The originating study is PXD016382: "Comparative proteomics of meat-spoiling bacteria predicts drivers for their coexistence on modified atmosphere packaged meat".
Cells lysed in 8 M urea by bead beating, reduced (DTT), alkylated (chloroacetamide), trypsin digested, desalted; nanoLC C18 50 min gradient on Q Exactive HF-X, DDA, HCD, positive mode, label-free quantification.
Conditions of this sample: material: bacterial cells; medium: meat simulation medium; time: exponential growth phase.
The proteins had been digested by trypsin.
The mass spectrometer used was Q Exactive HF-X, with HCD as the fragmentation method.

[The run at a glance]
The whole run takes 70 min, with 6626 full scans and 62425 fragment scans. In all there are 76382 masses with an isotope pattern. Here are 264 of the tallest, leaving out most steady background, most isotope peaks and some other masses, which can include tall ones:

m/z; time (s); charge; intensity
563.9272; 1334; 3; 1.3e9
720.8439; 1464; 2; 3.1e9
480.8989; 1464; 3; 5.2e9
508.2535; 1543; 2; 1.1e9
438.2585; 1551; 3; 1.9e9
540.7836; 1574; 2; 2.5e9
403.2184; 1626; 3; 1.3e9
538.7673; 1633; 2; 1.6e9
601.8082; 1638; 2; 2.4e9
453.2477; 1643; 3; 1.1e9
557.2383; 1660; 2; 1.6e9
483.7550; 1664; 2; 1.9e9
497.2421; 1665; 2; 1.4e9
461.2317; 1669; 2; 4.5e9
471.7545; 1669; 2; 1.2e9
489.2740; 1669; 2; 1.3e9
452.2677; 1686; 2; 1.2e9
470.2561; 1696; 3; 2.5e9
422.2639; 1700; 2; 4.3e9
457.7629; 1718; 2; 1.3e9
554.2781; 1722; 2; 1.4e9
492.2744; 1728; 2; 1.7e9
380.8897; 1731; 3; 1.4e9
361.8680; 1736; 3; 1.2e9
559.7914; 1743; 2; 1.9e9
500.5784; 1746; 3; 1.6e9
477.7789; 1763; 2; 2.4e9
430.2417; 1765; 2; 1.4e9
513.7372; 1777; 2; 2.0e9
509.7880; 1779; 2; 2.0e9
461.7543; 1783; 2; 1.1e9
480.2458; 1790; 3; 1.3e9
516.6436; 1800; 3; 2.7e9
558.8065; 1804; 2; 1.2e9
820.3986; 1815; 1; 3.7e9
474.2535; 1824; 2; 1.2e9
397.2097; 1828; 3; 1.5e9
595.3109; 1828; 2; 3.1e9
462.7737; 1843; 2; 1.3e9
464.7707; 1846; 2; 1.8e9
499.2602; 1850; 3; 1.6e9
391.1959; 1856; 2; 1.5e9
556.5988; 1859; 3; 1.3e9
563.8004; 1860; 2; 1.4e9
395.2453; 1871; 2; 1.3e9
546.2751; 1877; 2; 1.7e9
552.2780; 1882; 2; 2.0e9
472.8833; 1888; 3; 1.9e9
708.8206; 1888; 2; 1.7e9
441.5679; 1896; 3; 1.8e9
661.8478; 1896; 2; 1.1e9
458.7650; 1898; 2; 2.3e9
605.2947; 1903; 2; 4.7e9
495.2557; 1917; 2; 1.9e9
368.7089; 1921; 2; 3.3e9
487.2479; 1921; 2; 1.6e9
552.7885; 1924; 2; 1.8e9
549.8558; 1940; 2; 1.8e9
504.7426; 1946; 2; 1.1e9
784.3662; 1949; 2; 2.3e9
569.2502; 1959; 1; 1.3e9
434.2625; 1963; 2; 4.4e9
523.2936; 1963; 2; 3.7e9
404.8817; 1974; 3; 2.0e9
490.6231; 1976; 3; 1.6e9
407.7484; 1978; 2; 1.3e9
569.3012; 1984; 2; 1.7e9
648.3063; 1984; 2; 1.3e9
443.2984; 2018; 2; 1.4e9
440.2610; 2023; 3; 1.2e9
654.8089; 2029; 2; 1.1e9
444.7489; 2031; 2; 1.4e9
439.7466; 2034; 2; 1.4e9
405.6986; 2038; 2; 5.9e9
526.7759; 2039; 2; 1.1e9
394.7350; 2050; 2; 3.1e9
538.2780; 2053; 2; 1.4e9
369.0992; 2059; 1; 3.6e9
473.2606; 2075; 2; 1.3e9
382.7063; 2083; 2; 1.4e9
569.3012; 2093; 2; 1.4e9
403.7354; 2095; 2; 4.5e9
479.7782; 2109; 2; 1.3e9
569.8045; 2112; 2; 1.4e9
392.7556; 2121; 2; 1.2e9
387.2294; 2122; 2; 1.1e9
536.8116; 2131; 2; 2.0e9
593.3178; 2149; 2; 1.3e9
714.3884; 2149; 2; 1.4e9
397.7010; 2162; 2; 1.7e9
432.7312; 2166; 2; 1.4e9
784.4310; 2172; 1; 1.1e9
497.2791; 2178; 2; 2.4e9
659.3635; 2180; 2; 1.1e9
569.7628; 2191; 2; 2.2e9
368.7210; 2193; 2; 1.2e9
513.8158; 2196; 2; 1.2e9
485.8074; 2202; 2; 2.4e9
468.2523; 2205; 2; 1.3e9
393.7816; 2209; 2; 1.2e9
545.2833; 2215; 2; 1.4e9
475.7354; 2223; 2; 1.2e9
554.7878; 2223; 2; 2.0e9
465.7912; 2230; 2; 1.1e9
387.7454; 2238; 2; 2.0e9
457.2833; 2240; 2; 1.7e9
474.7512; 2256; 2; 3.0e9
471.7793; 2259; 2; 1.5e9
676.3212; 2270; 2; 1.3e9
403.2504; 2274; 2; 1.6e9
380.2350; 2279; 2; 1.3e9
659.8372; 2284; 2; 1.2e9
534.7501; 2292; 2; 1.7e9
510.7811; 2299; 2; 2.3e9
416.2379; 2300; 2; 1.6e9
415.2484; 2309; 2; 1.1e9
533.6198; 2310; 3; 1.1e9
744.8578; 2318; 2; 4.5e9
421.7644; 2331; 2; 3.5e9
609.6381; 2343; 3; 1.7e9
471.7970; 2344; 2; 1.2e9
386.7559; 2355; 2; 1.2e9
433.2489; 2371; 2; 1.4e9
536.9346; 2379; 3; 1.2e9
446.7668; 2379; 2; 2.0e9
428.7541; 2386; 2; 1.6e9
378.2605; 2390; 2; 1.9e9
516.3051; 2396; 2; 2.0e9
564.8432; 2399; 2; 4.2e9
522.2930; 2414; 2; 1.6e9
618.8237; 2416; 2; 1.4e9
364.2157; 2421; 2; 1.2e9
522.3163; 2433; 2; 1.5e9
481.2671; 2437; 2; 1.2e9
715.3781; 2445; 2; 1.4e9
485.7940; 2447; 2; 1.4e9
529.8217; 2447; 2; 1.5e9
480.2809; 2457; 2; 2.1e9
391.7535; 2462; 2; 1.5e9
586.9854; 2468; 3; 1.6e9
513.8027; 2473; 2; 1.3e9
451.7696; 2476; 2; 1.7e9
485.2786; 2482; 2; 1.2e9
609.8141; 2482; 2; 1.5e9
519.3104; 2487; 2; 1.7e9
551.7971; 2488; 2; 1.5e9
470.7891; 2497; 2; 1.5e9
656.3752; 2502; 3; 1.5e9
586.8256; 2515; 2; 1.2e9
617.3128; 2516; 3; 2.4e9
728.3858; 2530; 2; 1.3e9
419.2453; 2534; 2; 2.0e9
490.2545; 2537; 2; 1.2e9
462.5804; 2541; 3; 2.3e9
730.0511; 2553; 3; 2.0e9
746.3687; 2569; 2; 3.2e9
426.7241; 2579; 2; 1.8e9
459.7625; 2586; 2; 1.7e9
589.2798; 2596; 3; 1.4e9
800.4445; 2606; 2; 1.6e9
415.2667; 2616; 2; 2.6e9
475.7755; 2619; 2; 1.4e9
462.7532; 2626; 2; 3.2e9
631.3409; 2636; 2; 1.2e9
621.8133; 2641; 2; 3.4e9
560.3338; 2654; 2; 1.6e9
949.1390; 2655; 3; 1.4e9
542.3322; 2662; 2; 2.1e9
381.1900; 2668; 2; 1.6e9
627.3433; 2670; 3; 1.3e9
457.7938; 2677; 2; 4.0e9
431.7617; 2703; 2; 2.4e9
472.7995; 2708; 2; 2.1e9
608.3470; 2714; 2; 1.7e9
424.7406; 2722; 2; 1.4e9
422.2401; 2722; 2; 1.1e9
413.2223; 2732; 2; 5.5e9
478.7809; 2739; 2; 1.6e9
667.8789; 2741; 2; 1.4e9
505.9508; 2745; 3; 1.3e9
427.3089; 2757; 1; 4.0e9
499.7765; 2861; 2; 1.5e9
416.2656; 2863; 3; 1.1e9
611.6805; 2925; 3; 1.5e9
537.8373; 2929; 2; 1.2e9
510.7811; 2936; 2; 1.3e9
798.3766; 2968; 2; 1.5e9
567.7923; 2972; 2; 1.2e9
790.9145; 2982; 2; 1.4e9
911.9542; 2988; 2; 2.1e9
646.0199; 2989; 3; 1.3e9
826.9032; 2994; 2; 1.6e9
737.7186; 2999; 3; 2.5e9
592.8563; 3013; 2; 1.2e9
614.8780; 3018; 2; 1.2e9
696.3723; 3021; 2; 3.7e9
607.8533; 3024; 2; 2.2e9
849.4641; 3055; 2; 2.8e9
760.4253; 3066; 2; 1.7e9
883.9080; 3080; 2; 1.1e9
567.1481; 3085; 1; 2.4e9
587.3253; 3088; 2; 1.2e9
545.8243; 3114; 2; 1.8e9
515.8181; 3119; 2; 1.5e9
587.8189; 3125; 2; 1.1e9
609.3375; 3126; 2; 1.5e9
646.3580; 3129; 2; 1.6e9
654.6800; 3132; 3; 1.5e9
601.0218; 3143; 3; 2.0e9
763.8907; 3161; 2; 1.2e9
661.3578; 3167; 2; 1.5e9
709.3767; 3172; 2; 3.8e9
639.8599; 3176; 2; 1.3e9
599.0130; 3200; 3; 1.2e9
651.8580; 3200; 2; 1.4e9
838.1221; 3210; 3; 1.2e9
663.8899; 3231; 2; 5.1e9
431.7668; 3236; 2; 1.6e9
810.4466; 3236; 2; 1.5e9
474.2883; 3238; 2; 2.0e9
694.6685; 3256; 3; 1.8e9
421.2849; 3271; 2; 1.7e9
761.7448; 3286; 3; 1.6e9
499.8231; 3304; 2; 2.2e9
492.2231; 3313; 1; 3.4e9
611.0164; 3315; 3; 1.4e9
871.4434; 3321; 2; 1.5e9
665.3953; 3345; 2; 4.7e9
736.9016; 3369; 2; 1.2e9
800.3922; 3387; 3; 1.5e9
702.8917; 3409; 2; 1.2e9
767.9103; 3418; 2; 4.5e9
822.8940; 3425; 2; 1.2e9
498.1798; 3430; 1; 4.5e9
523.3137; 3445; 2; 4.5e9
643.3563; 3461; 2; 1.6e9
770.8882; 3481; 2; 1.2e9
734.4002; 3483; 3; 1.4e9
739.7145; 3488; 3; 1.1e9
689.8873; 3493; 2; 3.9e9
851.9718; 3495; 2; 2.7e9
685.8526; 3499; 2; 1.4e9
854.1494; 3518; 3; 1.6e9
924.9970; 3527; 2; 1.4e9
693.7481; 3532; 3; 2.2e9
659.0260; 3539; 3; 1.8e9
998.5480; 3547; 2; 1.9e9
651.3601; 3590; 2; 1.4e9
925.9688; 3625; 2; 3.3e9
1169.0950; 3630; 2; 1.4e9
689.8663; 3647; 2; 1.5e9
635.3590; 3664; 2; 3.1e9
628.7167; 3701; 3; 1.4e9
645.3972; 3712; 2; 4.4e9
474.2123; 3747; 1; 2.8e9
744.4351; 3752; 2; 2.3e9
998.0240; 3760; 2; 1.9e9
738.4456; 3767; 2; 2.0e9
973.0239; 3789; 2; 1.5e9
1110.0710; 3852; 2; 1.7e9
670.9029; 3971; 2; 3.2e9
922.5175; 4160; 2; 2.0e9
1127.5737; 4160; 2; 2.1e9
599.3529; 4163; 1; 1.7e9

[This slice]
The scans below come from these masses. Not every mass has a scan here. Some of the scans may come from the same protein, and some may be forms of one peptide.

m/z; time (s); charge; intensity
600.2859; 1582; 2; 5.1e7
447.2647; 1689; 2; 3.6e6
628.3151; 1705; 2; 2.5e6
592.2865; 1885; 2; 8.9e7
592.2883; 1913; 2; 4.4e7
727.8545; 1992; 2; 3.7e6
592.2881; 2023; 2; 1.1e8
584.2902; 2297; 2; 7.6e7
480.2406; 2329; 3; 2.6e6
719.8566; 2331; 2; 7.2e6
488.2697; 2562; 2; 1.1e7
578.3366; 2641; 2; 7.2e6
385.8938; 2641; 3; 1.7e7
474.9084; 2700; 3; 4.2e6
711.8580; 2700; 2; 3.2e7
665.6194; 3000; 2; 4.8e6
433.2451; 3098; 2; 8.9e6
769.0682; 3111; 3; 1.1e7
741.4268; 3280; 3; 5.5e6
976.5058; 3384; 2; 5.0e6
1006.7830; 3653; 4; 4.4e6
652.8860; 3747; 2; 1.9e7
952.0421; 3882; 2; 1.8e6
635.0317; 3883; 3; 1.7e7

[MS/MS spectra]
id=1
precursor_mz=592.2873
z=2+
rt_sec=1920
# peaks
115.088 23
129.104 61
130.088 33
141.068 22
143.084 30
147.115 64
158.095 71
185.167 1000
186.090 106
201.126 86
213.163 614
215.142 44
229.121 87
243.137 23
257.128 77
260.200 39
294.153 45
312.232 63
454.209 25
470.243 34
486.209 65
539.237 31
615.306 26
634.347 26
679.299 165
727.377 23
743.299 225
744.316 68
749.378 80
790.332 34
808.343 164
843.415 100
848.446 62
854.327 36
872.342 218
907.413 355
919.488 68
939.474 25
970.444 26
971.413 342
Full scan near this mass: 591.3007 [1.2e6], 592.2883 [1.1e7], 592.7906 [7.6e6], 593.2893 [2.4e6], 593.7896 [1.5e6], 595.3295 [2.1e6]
Ion assignments: 147.115: y1 +K; 294.153: y2 +M[Oxidation]; 539.237: y4 +NM; 743.299: y6 +GM[Oxidation]; 872.342: y7 +E; 971.413: y8 +V; 486.209: y8++; 213.163: b2 +VI; 312.232: b3 +V; 129.104: y1-H2O; 130.088: y1-NH3; 679.299: y6-CH4SO; 808.343: y7-CH4SO; 854.327: y7-H2O; 907.413: y8-CH4SO; 454.209: y8-CH4SO++; 185.167: a2; 201.126: VE-CO internal; 229.121: VE internal
First choice: VIVEGM[Oxidation]NMM[Oxidation]K
Chance of being right: 90%
Close rivals: VIVEGM[Oxidation]NM[Oxidation]MK, probability 5%

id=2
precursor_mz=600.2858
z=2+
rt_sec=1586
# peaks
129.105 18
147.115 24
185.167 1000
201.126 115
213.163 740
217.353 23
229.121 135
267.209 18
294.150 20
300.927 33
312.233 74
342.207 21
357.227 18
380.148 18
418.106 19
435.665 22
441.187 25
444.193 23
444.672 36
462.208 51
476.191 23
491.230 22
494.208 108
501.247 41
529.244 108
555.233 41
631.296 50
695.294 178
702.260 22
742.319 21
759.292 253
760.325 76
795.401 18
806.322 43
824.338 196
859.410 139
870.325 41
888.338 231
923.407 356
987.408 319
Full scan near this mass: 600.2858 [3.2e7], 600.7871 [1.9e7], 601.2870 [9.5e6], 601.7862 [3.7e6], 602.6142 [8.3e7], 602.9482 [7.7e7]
Ion assignments: 147.115: y1 +K; 441.187: y3 +MM[Dioxidation]; 555.233: y4 +N; 759.292: y6 +GM[Oxidation]; 380.148: y6++; 888.338: y7 +E; 444.672: y7++; 987.408: y8 +V; 494.208: y8++; 213.163: b2 +VI; 312.233: b3 +V; 129.105: y1-H2O; 695.294: y6-CH4SO; 824.338: y7-CH4SO; 870.325: y7-H2O; 435.665: y7-H2O++; 923.407: y8-CH4SO; 462.208: y8-CH4SO++; 185.167: a2; 201.126: VE-CO internal; 229.121: VE internal; 342.207: IVE internal
First choice: VIVEGM[Oxidation]NMM[Dioxidation]K
Chance of being right: 45%
Close rivals: VIVEGM[Oxidation]NM[Dioxidation]MK, probability 40%

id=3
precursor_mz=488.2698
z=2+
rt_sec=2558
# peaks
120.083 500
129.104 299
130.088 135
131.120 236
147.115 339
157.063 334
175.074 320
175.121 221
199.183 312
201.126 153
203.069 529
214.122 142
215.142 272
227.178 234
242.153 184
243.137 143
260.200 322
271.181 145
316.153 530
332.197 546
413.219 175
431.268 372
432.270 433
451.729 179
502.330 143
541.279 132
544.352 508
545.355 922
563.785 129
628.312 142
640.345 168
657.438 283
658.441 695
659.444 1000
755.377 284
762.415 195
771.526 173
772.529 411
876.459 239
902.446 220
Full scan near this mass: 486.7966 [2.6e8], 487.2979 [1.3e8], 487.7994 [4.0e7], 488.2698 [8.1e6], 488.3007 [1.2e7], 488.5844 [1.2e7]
Ion assignments: 147.115: y1 +K; 260.200: y2 +L; 502.330: y4 +IE; 762.415: y6 +EM; 876.459: y7 +N; 214.122: b2 +VN; 129.104: y1-H2O; 130.088: y1-NH3
First choice: VNEMIELK
Chance of being right: 90%
Another precursor seems to contribute: SDIILVGQK [z=2] - 203.069: b2; 316.153: b3; 332.197: y3; 431.268: y4; 544.352: y5; 657.438: y6

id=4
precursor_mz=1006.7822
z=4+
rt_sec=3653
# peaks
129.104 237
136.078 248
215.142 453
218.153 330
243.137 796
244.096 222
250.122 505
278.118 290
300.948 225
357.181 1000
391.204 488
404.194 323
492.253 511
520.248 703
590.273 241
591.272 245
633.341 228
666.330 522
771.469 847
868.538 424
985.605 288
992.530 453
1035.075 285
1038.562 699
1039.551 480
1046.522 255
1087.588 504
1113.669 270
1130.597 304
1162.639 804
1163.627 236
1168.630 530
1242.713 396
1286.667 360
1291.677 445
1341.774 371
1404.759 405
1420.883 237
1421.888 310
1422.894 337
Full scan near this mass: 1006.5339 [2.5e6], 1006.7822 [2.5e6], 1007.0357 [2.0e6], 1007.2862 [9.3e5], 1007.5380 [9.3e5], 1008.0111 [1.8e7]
Ion assignments: 218.153: y2 +AK; 771.469: y7; 985.605: y9 +TL; 1113.669: y10 +Q; 1242.713: y11 +E; 1341.774: y12 +V; 1038.562: y29+++; 1087.588: y30+++ +F; 1130.597: y31+++ +E; 243.137: b2 +LE; 357.181: b3 +N; 520.248: b4 +Y; 129.104: y1-H2O; 215.142: a2; 492.253: a4; 244.096: EN internal; 250.122: NY-CO internal; 278.118: NY internal; 391.204: NYL internal; 136.078: imm(Y)
First choice: LENYLEFPDIC[Carbamidomethyl]PHGGVIPDKDGTIVEQTLPTLIEAK as its M+2 isotope
Chance of being right: 90%

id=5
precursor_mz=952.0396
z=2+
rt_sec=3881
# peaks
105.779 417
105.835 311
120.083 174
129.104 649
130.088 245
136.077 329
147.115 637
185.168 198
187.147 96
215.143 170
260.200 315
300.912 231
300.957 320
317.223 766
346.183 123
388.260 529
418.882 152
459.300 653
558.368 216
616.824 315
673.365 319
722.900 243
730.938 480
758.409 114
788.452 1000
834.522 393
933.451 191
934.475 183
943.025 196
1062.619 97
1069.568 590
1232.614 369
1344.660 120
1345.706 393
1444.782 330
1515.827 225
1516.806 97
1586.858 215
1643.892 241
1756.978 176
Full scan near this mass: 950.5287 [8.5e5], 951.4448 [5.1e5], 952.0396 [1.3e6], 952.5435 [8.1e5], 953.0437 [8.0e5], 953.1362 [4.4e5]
Ion assignments: 147.115: y1 +K; 260.200: y2 +L; 317.223: y3 +G; 388.260: y4 +A; 459.300: y5 +A; 558.368: y6 +V; 834.522: y8 +YL; 1062.619: y10 +LD; 730.938: y13++ +REL; 788.452: y14++ +D; 1069.568: b9; 1232.614: b10 +Y; 616.824: b10++; 1345.706: b11 +L; 673.365: b11++; 1444.782: b12 +V; 722.900: b12++; 1515.827: b13 +A; 758.409: b13++; 1586.858: b14 +A; 1643.892: b15 +G; 1756.978: b16 +L; 129.104: y1-H2O; 130.088: y1-NH3; 185.168: a2; 943.025: prec-H2O++; 136.077: imm(Y)
First choice: VLDDRELLDYLVAAGLK
Chance of being right: 99%

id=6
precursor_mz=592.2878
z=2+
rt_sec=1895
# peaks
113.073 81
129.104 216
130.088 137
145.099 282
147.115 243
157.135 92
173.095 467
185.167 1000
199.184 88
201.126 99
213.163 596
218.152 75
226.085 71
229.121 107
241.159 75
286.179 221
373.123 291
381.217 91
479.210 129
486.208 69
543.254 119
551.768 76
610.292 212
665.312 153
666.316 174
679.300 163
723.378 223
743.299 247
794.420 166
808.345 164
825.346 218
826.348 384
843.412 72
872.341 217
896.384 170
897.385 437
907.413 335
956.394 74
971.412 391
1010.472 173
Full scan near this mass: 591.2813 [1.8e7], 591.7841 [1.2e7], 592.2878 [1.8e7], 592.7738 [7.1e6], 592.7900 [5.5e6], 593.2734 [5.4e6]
Ion assignments: 147.115: y1 +K; 743.299: y6; 872.341: y7 +E; 971.412: y8 +V; 486.208: y8++; 213.163: b2 +VI; 129.104: y1-H2O; 130.088: y1-NH3; 679.300: y6-CH4SO; 808.345: y7-CH4SO; 907.413: y8-CH4SO; 185.167: a2
First choice: VIVEGM[Oxidation]NM[Oxidation]MK
Chance of being right: 35%
Close rivals: VIVEGM[Oxidation]NMM[Oxidation]K, probability 35%; VIVEGMNM[Oxidation]M[Oxidation]K, probability 20%
Another precursor seems to contribute: TALAC[Carbamidomethyl]SVC[Carbamidomethyl]GSR [z=2] - 173.095: b2; 286.179: b3; 479.210: y4; 665.312: y6; 825.346: y7; 896.384: y8

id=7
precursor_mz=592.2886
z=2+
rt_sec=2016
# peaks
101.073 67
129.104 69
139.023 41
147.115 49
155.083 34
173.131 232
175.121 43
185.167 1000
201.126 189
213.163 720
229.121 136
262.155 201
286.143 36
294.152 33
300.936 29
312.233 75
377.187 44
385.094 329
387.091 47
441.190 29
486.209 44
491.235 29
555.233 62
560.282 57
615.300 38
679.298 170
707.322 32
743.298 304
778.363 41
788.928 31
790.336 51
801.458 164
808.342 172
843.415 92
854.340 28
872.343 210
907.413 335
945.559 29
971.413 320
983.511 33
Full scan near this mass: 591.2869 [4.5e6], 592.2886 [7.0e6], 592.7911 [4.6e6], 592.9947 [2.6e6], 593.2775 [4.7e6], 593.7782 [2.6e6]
The same precursor as scan 1, but 2 min later. A modification may sit on another residue here, which would move the fragments between the two sites. Shared peaks include that scan's b2, b3, y1, y2, y6, y7, y8 and y8++.
Ion assignments: 147.115: y1 +K; 294.152: y2 +M[Oxidation]; 441.190: y3 +M[Oxidation]; 555.233: y4 +N; 743.298: y6 +GM; 872.343: y7 +E; 971.413: y8 +V; 486.209: y8++; 213.163: b2 +VI; 312.233: b3 +V; 129.104: y1-H2O; 491.235: y4-CH4SO; 679.298: y6-CH4SO; 808.342: y7-CH4SO; 854.340: y7-H2O; 907.413: y8-CH4SO; 185.167: a2; 201.126: VE-CO internal; 229.121: VE internal; 286.143: VEG internal
First choice: VIVEGMNM[Oxidation]M[Oxidation]K
Chance of being right: 99%

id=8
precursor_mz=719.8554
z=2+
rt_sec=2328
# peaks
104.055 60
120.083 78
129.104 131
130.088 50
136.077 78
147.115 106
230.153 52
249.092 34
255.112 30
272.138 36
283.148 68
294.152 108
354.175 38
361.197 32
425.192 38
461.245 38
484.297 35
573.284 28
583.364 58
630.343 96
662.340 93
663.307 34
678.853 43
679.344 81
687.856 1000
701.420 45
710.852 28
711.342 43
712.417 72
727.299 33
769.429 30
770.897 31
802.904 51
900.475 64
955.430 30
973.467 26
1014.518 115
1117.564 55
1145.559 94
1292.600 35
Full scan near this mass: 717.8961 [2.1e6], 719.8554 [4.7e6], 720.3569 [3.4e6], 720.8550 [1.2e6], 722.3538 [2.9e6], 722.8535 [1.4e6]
Ion assignments: 147.115: y1 +K; 294.152: y2 +M[Oxidation]; 425.192: y3 +M; 727.299: y6 +GMN; 662.340: y11++; 272.138: b2 +DR; 484.297: b4 +VI; 583.364: b5 +V; 712.417: b6 +E; 769.429: b7 +G; 900.475: b8 +M; 1014.518: b9 +N; 1145.559: b10 +M; 573.284: b10++; 1292.600: b11 +M[Oxidation]; 129.104: y1-H2O; 130.088: y1-NH3; 230.153: y2-CH4SO; 361.197: y3-CH4SO; 663.307: y6-CH4SO; 630.343: y11-CH4SO++; 255.112: b2-NH3; 1117.564: a10; 687.856: prec-CH4SO++; 710.852: prec-H2O++; 711.342: prec-NH3++; 104.055: imm(M)
First choice: DRVIVEGMNMM[Oxidation]K
Chance of being right: 99%

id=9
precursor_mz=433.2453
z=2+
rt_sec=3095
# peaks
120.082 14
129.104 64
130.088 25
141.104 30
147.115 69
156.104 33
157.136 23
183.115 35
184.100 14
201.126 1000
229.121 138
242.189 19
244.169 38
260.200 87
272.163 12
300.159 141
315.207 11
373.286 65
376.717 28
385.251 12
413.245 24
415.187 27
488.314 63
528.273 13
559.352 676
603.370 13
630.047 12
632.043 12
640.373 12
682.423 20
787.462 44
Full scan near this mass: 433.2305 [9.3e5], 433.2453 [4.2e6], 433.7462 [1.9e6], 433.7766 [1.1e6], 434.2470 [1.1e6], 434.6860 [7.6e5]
Ion assignments: -
First choice: no peptide assigned

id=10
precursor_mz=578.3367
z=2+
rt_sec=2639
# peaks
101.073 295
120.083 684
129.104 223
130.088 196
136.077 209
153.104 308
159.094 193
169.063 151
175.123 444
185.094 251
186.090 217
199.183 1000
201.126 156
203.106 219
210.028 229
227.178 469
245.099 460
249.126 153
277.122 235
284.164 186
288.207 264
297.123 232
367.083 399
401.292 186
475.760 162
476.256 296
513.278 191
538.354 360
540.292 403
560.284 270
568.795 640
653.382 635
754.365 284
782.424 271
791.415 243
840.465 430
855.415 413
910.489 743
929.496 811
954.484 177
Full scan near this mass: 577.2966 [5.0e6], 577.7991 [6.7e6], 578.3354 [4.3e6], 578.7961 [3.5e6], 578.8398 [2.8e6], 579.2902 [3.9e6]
Ion assignments: 540.292: y6; 653.382: y7 +L; 782.424: y8 +E; 929.496: y9 +F; 227.178: b2 +II; 129.104: y1-H2O; 130.088: y1-NH3; 201.126: y2-NH3; 513.278: y10-NH3++; 199.183: a2; 186.090: GGA internal; 120.083: imm(F)
First choice: IIFELGGAHAK
Chance of being right: 90%

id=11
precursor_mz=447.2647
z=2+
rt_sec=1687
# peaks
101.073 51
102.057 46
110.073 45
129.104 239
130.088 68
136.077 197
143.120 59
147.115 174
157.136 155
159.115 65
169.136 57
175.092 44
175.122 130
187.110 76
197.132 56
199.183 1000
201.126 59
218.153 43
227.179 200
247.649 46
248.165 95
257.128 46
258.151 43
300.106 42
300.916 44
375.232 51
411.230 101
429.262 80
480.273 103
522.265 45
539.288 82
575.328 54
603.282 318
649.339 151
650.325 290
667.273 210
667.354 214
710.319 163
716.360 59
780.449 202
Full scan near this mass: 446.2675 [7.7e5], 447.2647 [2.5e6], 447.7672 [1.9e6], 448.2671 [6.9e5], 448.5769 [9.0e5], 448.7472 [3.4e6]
Ion assignments: 147.115: y1 +K; 248.165: y2 +T; 411.230: y3 +Y; 539.288: y4 +Q; 667.354: y5 +Q; 227.179: b2 +II; 129.104: y1-H2O; 130.088: y1-NH3; 522.265: y4-NH3; 649.339: y5-H2O; 650.325: y5-NH3; 199.183: a2; 257.128: QQ internal; 101.073: imm(Q); 136.077: imm(Y)
First choice: IIQQYTK
Chance of being right: 90%

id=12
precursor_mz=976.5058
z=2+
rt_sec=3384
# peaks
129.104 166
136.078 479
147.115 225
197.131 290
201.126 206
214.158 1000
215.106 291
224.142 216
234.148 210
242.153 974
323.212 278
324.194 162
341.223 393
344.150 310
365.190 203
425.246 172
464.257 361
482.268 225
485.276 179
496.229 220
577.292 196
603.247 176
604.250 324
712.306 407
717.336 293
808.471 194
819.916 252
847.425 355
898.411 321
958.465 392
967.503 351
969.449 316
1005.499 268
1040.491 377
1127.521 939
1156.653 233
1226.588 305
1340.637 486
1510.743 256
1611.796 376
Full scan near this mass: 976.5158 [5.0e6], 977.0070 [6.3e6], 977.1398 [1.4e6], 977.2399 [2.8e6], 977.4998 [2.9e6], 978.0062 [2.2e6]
Ion assignments: 147.115: y1 +K; 234.148: y2 +S; 365.190: y3 +M; 496.229: y4 +M; 712.306: y6 +SE; 898.411: y8 +SV; 969.449: y9 +A; 1040.491: y10 +A; 1127.521: y11 +S; 1226.588: y12 +V; 1340.637: y13 +N; 1510.743: y15 +GL; 1611.796: y16 +T; 242.153: b2 +QI; 341.223: b3 +V; 129.104: y1-H2O; 847.425: y17-NH3++; 224.142: b2-H2O; 323.212: b3-H2O; 324.194: b3-NH3; 425.246: b4-NH3; 482.268: b5-NH3; 808.471: b8-NH3; 214.158: a2; 967.503: prec-H2O++; 201.126: VT internal
First choice: QIVTGLNVSAASVSEMMSK
Chance of being right: 99%

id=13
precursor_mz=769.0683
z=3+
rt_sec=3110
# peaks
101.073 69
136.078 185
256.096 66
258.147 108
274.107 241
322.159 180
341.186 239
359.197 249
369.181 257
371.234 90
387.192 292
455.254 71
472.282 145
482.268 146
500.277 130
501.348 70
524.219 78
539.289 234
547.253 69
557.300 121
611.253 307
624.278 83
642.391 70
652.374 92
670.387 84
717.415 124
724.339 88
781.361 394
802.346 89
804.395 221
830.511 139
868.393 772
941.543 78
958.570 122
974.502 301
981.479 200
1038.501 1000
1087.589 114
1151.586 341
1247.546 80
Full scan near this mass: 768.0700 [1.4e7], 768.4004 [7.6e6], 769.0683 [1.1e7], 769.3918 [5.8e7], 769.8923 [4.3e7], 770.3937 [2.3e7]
Ion assignments: 501.348: y5; 717.415: y7 +TD; 830.511: y8 +L; 958.570: y9 +Q; 802.346: b7; 1247.546: b11; 624.278: b11++; 941.543: y9-NH3; 101.073: imm(Q); 136.078: imm(Y)
First choice: DGYVEHTPYQGVQLTDAGLLK as its M+1 isotope
Chance of being right: 90%

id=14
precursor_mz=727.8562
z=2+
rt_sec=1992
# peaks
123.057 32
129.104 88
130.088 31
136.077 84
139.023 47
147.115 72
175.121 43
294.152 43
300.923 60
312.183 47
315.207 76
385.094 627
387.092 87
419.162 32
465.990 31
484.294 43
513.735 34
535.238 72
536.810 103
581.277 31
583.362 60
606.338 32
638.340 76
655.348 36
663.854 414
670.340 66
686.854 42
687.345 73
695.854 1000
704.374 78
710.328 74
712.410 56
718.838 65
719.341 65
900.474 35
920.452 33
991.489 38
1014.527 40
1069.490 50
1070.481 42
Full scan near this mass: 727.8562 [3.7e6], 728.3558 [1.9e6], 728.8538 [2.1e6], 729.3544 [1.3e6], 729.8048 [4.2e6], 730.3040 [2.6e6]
Compared with scan 8, the neutral mass is about 16.00 Da heavier. Recurring here: scan 8's b4, b5, b6, b8, y1 and y2. Shifted by that mass, divided by the ion's charge: that scan's b10++ to 581.277, y11++ to 670.340.
Ion assignments: 147.115: y1 +K; 294.152: y2 +M[Oxidation]; 670.340: y11++; 484.294: b4; 583.362: b5 +V; 712.410: b6 +E; 900.474: b8 +GM; 581.277: b10++ +NM[Oxidation]; 129.104: y1-H2O; 130.088: y1-NH3; 638.340: y11-CH4SO++; 695.854: prec-CH4SO++; 719.341: prec-NH3++
First choice: DRVIVEGMNM[Oxidation]M[Oxidation]K
Chance of being right: 90%

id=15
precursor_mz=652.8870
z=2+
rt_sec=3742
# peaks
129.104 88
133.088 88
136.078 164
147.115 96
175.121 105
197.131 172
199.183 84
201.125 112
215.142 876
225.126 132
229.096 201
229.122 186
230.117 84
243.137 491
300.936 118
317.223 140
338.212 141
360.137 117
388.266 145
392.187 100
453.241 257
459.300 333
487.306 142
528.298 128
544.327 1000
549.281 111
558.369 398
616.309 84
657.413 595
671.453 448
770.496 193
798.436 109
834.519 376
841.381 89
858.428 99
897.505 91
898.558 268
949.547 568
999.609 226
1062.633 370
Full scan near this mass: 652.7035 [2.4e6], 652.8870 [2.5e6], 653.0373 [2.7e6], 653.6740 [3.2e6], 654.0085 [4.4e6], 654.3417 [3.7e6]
Compared with scan 5, the neutral mass is about 598.31 Da lighter. Recurring here: that scan's y1, y3, y5, y6, y8 and y10.
Ion assignments: 147.115: y1 +K; 317.223: y3 +GL; 459.300: y5 +AA; 558.369: y6 +V; 671.453: y7 +L; 834.519: y8 +Y; 949.547: y9 +D; 1062.633: y10 +L; 243.137: b2 +EL; 129.104: y1-H2O; 225.126: b2-H2O; 338.212: b3-H2O; 453.241: b4-H2O; 616.309: b5-H2O; 215.142: a2; 201.125: LD-CO internal; 229.122: LD internal; 392.187: LDY internal; 136.078: imm(Y)
First choice: ELLDYLVAAGLK
Chance of being right: 99%
Another precursor seems to contribute: NNMANSLLVTGAILGVNVR [z=3] - 175.121: y1; 229.096: b2; 360.137: b3; 487.306: y4; 544.327: y5; 657.413: y6; 770.496: y7; 858.428: b8; 898.558: y9; 999.609: y10

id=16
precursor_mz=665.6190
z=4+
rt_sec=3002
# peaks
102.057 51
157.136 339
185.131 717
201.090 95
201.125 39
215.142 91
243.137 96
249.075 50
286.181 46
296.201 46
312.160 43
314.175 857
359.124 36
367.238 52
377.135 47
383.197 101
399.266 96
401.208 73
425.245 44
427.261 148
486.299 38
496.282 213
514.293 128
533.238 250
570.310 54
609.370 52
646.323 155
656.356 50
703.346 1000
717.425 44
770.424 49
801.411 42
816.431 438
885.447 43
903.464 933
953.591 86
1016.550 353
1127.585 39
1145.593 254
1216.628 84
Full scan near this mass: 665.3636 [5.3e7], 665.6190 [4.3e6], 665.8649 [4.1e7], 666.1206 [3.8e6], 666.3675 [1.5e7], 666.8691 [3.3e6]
Ion assignments: -
First choice: no peptide assigned

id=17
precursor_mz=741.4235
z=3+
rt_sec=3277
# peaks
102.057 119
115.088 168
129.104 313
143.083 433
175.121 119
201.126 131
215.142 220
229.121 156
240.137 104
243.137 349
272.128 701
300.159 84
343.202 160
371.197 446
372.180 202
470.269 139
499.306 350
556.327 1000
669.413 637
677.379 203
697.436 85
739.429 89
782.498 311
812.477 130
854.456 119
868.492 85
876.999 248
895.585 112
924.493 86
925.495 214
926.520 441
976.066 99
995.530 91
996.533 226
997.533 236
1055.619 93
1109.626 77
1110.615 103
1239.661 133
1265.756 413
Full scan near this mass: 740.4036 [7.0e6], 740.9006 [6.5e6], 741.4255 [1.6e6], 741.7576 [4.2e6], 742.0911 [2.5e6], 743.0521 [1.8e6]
Ion assignments: 175.121: y1 +R; 499.306: y4 +PQV; 556.327: y5 +G; 669.413: y6 +L; 782.498: y7 +L; 895.585: y8 +I; 1055.619: y9 +C[Carbamidomethyl]; 1265.756: y11 +PI; 697.436: y12++ +K; 812.477: y14++ +TE; 876.999: y15++ +E; 976.066: y17++ +VV; 143.083: b2 +AA; 272.128: b3 +E; 371.197: b4 +V; 470.269: b5 +V; 868.492: y15-NH3++; 115.088: a2; 343.202: a4; 201.126: EV-CO internal; 229.121: EV internal; 300.159: AEV internal; 102.057: imm(E)
First choice: AAEVVETEKPIC[Carbamidomethyl]ILLGPQVR
Chance of being right: 99%

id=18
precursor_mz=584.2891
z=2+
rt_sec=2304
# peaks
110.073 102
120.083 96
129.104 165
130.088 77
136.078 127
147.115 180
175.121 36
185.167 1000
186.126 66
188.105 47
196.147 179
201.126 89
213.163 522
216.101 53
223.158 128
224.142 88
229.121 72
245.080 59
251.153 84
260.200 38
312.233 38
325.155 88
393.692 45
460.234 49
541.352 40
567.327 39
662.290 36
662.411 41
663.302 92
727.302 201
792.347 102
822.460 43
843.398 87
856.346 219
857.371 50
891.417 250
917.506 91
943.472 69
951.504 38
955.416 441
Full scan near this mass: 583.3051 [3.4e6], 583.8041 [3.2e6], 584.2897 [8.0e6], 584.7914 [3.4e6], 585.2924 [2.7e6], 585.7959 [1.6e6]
Ion assignments: 147.115: y1 +K; 727.302: y6; 856.346: y7 +E; 955.416: y8 +V; 213.163: b2 +VI; 312.233: b3 +V; 129.104: y1-H2O; 130.088: y1-NH3; 663.302: y6-CH4SO; 792.347: y7-CH4SO; 891.417: y8-CH4SO; 185.167: a2; 201.126: VE-CO internal; 229.121: VE internal
First choice: VIVEGM[Oxidation]NMMK
Chance of being right: 40%
Close rivals: VIVEGMNM[Oxidation]MK, probability 30%; VIVEGMNMM[Oxidation]K, probability 20%

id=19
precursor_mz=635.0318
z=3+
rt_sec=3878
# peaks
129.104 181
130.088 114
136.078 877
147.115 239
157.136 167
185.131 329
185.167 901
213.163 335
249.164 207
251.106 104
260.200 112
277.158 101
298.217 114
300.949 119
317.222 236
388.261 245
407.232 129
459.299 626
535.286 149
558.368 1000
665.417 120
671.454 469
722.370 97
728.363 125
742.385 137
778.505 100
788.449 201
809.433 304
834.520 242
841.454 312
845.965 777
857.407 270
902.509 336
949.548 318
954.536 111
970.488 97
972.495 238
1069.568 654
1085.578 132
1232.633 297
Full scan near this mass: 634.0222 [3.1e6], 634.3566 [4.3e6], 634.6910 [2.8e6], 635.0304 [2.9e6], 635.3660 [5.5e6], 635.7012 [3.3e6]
The same neutral mass as scan 5, at another charge and at about the same time. Shared peaks include scan 5's y1, y2, y3, y4, y5, y6, y8 and y14++.
Ion assignments: 147.115: y1 +K; 260.200: y2 +L; 317.222: y3 +G; 388.261: y4 +A; 459.299: y5 +A; 558.368: y6 +V; 671.454: y7 +L; 834.520: y8 +Y; 949.548: y9 +D; 788.449: y14++; 845.965: y15++ +D; 902.509: y16++ +L; 213.163: b2 +VL; 728.363: b6; 841.454: b7 +L; 954.536: b8 +L; 1069.568: b9 +D; 535.286: b9++; 1232.633: b10 +Y; 129.104: y1-H2O; 130.088: y1-NH3; 185.167: a2; 249.164: YL-CO internal; 277.158: YL internal; 136.078: imm(Y)
First choice: VLDDRELLDYLVAAGLK
Chance of being right: 99%
Another precursor seems to contribute: IALYGVDFLMK [z=2] - 185.131: b2; 298.217: b3; 809.433: y7; 972.495: y8; 1085.578: y9

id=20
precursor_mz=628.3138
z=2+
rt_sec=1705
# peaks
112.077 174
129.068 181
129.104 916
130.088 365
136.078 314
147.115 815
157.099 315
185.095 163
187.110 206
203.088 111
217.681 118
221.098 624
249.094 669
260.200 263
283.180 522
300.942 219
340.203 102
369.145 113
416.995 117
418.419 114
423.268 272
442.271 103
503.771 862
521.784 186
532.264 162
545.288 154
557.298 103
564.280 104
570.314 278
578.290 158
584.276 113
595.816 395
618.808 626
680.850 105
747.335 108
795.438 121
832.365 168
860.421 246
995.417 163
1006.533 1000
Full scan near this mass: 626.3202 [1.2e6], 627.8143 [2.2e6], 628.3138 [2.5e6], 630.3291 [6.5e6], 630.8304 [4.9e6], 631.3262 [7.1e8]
Ion assignments: 147.115: y1 +K; 260.200: y2 +L; 423.268: y3 +Y; 795.438: y6 +KED; 1006.533: y8 +PN; 503.771: y8++; 249.094: b2 +M[Oxidation]T; 832.365: b7; 129.104: y1-H2O; 130.088: y1-NH3; 545.288: y9-H2O++; 185.095: b2-CH4SO; 221.098: a2; 595.816: prec-CH4SO++; 618.808: prec-H2O++; 340.203: PNK internal; 584.276: PNKED internal; 136.078: imm(Y)
First choice: M[Oxidation]TPNKEDYLK as its M+1 isotope
Chance of being right: 99%

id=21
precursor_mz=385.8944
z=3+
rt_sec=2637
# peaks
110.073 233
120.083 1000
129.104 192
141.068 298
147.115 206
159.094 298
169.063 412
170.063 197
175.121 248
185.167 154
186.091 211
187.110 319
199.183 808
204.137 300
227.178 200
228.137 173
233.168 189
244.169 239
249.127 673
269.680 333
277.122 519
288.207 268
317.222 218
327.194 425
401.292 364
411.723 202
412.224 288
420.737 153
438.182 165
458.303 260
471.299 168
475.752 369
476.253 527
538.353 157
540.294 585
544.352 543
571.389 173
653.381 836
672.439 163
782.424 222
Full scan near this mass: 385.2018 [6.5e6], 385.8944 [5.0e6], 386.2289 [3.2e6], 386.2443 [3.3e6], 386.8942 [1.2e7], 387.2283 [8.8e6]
Same neutral mass as scan 10, at another charge and at about the same time. The peaks in common include that scan's b2, y6, y7 and y8.
Ion assignments: 147.115: y1 +K; 540.294: y6; 653.381: y7 +L; 327.194: y7++; 782.424: y8 +E; 227.178: b2 +II; 129.104: y1-H2O; 199.183: a2; 186.091: GGA internal; 228.137: LGG internal; 110.073: imm(H); 120.083: imm(F)
First choice: IIFELGGAHAK
Chance of being right: 99%

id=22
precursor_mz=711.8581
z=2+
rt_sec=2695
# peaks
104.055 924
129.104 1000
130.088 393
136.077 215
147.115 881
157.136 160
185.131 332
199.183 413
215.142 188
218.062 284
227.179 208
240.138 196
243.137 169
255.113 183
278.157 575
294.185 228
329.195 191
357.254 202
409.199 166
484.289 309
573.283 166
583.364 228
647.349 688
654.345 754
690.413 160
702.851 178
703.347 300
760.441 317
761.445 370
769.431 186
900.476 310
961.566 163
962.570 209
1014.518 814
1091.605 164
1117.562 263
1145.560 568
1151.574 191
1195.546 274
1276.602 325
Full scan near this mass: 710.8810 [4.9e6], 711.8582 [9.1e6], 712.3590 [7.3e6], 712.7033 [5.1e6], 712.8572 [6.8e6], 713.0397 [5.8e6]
Relative to scan 8, the neutral mass is about 15.99 Da lighter. Recurring here: that scan's b4, b5, b7, b8, b9, b10, b10++ and y1. Moved by the same mass, divided by the ion's charge: scan 8's b11 to 1276.602, y2 to 278.157, y3 to 409.199, y11++ to 654.345.
Ion assignments: 147.115: y1 +K; 278.157: y2 +M; 409.199: y3 +M; 1151.574: y10; 654.345: y11++ +R; 484.289: b4; 583.364: b5 +V; 769.431: b7 +EG; 900.476: b8 +M; 1014.518: b9 +N; 1145.560: b10 +M; 573.283: b10++; 1276.602: b11 +M; 129.104: y1-H2O; 130.088: y1-NH3; 255.113: b2-NH3; 1117.562: a10; 702.851: prec-H2O++; 703.347: prec-NH3++; 104.055: imm(M)
First choice: DRVIVEGMNMMK
Chance of being right: 99%

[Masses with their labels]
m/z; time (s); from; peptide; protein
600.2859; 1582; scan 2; VIVEGM[Oxidation]NMM[Dioxidation]K (site uncertain); rplX
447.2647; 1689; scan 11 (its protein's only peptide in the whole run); IIQQYTK; histidine kinase (A0AAW9K7G3) (rests on one peptide)
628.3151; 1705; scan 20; M[Oxidation]TPNKEDYLK as its M+1 isotope; Manganese transport regulator (A0AAW9K1T2)
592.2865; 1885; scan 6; VIVEGM[Oxidation]NM[Oxidation]MK (site uncertain); rplX
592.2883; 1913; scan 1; VIVEGM[Oxidation]NMM[Oxidation]K (site uncertain); rplX
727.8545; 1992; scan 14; DRVIVEGMNM[Oxidation]M[Oxidation]K; rplX
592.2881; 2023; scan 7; VIVEGMNM[Oxidation]M[Oxidation]K; rplX
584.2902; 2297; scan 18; VIVEGM[Oxidation]NMMK (site uncertain); rplX
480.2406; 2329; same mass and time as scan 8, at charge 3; DRVIVEGMNMM[Oxidation]K; rplX
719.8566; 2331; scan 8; DRVIVEGMNMM[Oxidation]K; rplX
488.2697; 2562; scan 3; VNEMIELK; Manganese transport regulator (A0AAW9K1T2)
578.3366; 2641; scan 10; IIFELGGAHAK; Manganese transport regulator (A0AAW9K1T2)
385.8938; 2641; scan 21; IIFELGGAHAK; Manganese transport regulator (A0AAW9K1T2)
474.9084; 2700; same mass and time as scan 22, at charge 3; DRVIVEGMNMMK; rplX
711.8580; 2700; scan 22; DRVIVEGMNMMK; rplX
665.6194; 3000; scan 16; unlabelled; -
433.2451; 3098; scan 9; unlabelled; -
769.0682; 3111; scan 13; DGYVEHTPYQGVQLTDAGLLK as its M+1 isotope; Manganese transport regulator (A0AAW9K1T2)
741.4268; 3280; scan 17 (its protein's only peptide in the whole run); AAEVVETEKPIC[Carbamidomethyl]ILLGPQVR; PTS sugar transporter subunit IIB (A0AAW9JTL8) (rests on one peptide)
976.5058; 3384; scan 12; QIVTGLNVSAASVSEMMSK; Manganese transport regulator (A0AAW9K1T2)
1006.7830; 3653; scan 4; LENYLEFPDIC[Carbamidomethyl]PHGGVIPDKDGTIVEQTLPTLIEAK as its M+2 isotope; Manganese transport regulator (A0AAW9K1T2)
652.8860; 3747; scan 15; ELLDYLVAAGLK; Manganese transport regulator (A0AAW9K1T2)
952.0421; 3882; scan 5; VLDDRELLDYLVAAGLK; Manganese transport regulator (A0AAW9K1T2)
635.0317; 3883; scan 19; VLDDRELLDYLVAAGLK; Manganese transport regulator (A0AAW9K1T2)

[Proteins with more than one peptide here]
- Scans 1, 2, 6, 7, 8, 14, 18 and 22: 2 peptides of Large ribosomal subunit protein uL24 (rplX, A0AAW9K5I3). These scans cover residues 31-42 of its 103 residues.
- Scans 3, 4, 5, 10, 12, 13, 15, 19, 20 and 21: 8 peptides of Manganese transport regulator (RAK27_06355, A0AAW9K1T2). These scans cover residues 1-21, 26-44, 48-68, 113-156 and 158-174 of its 215 residues.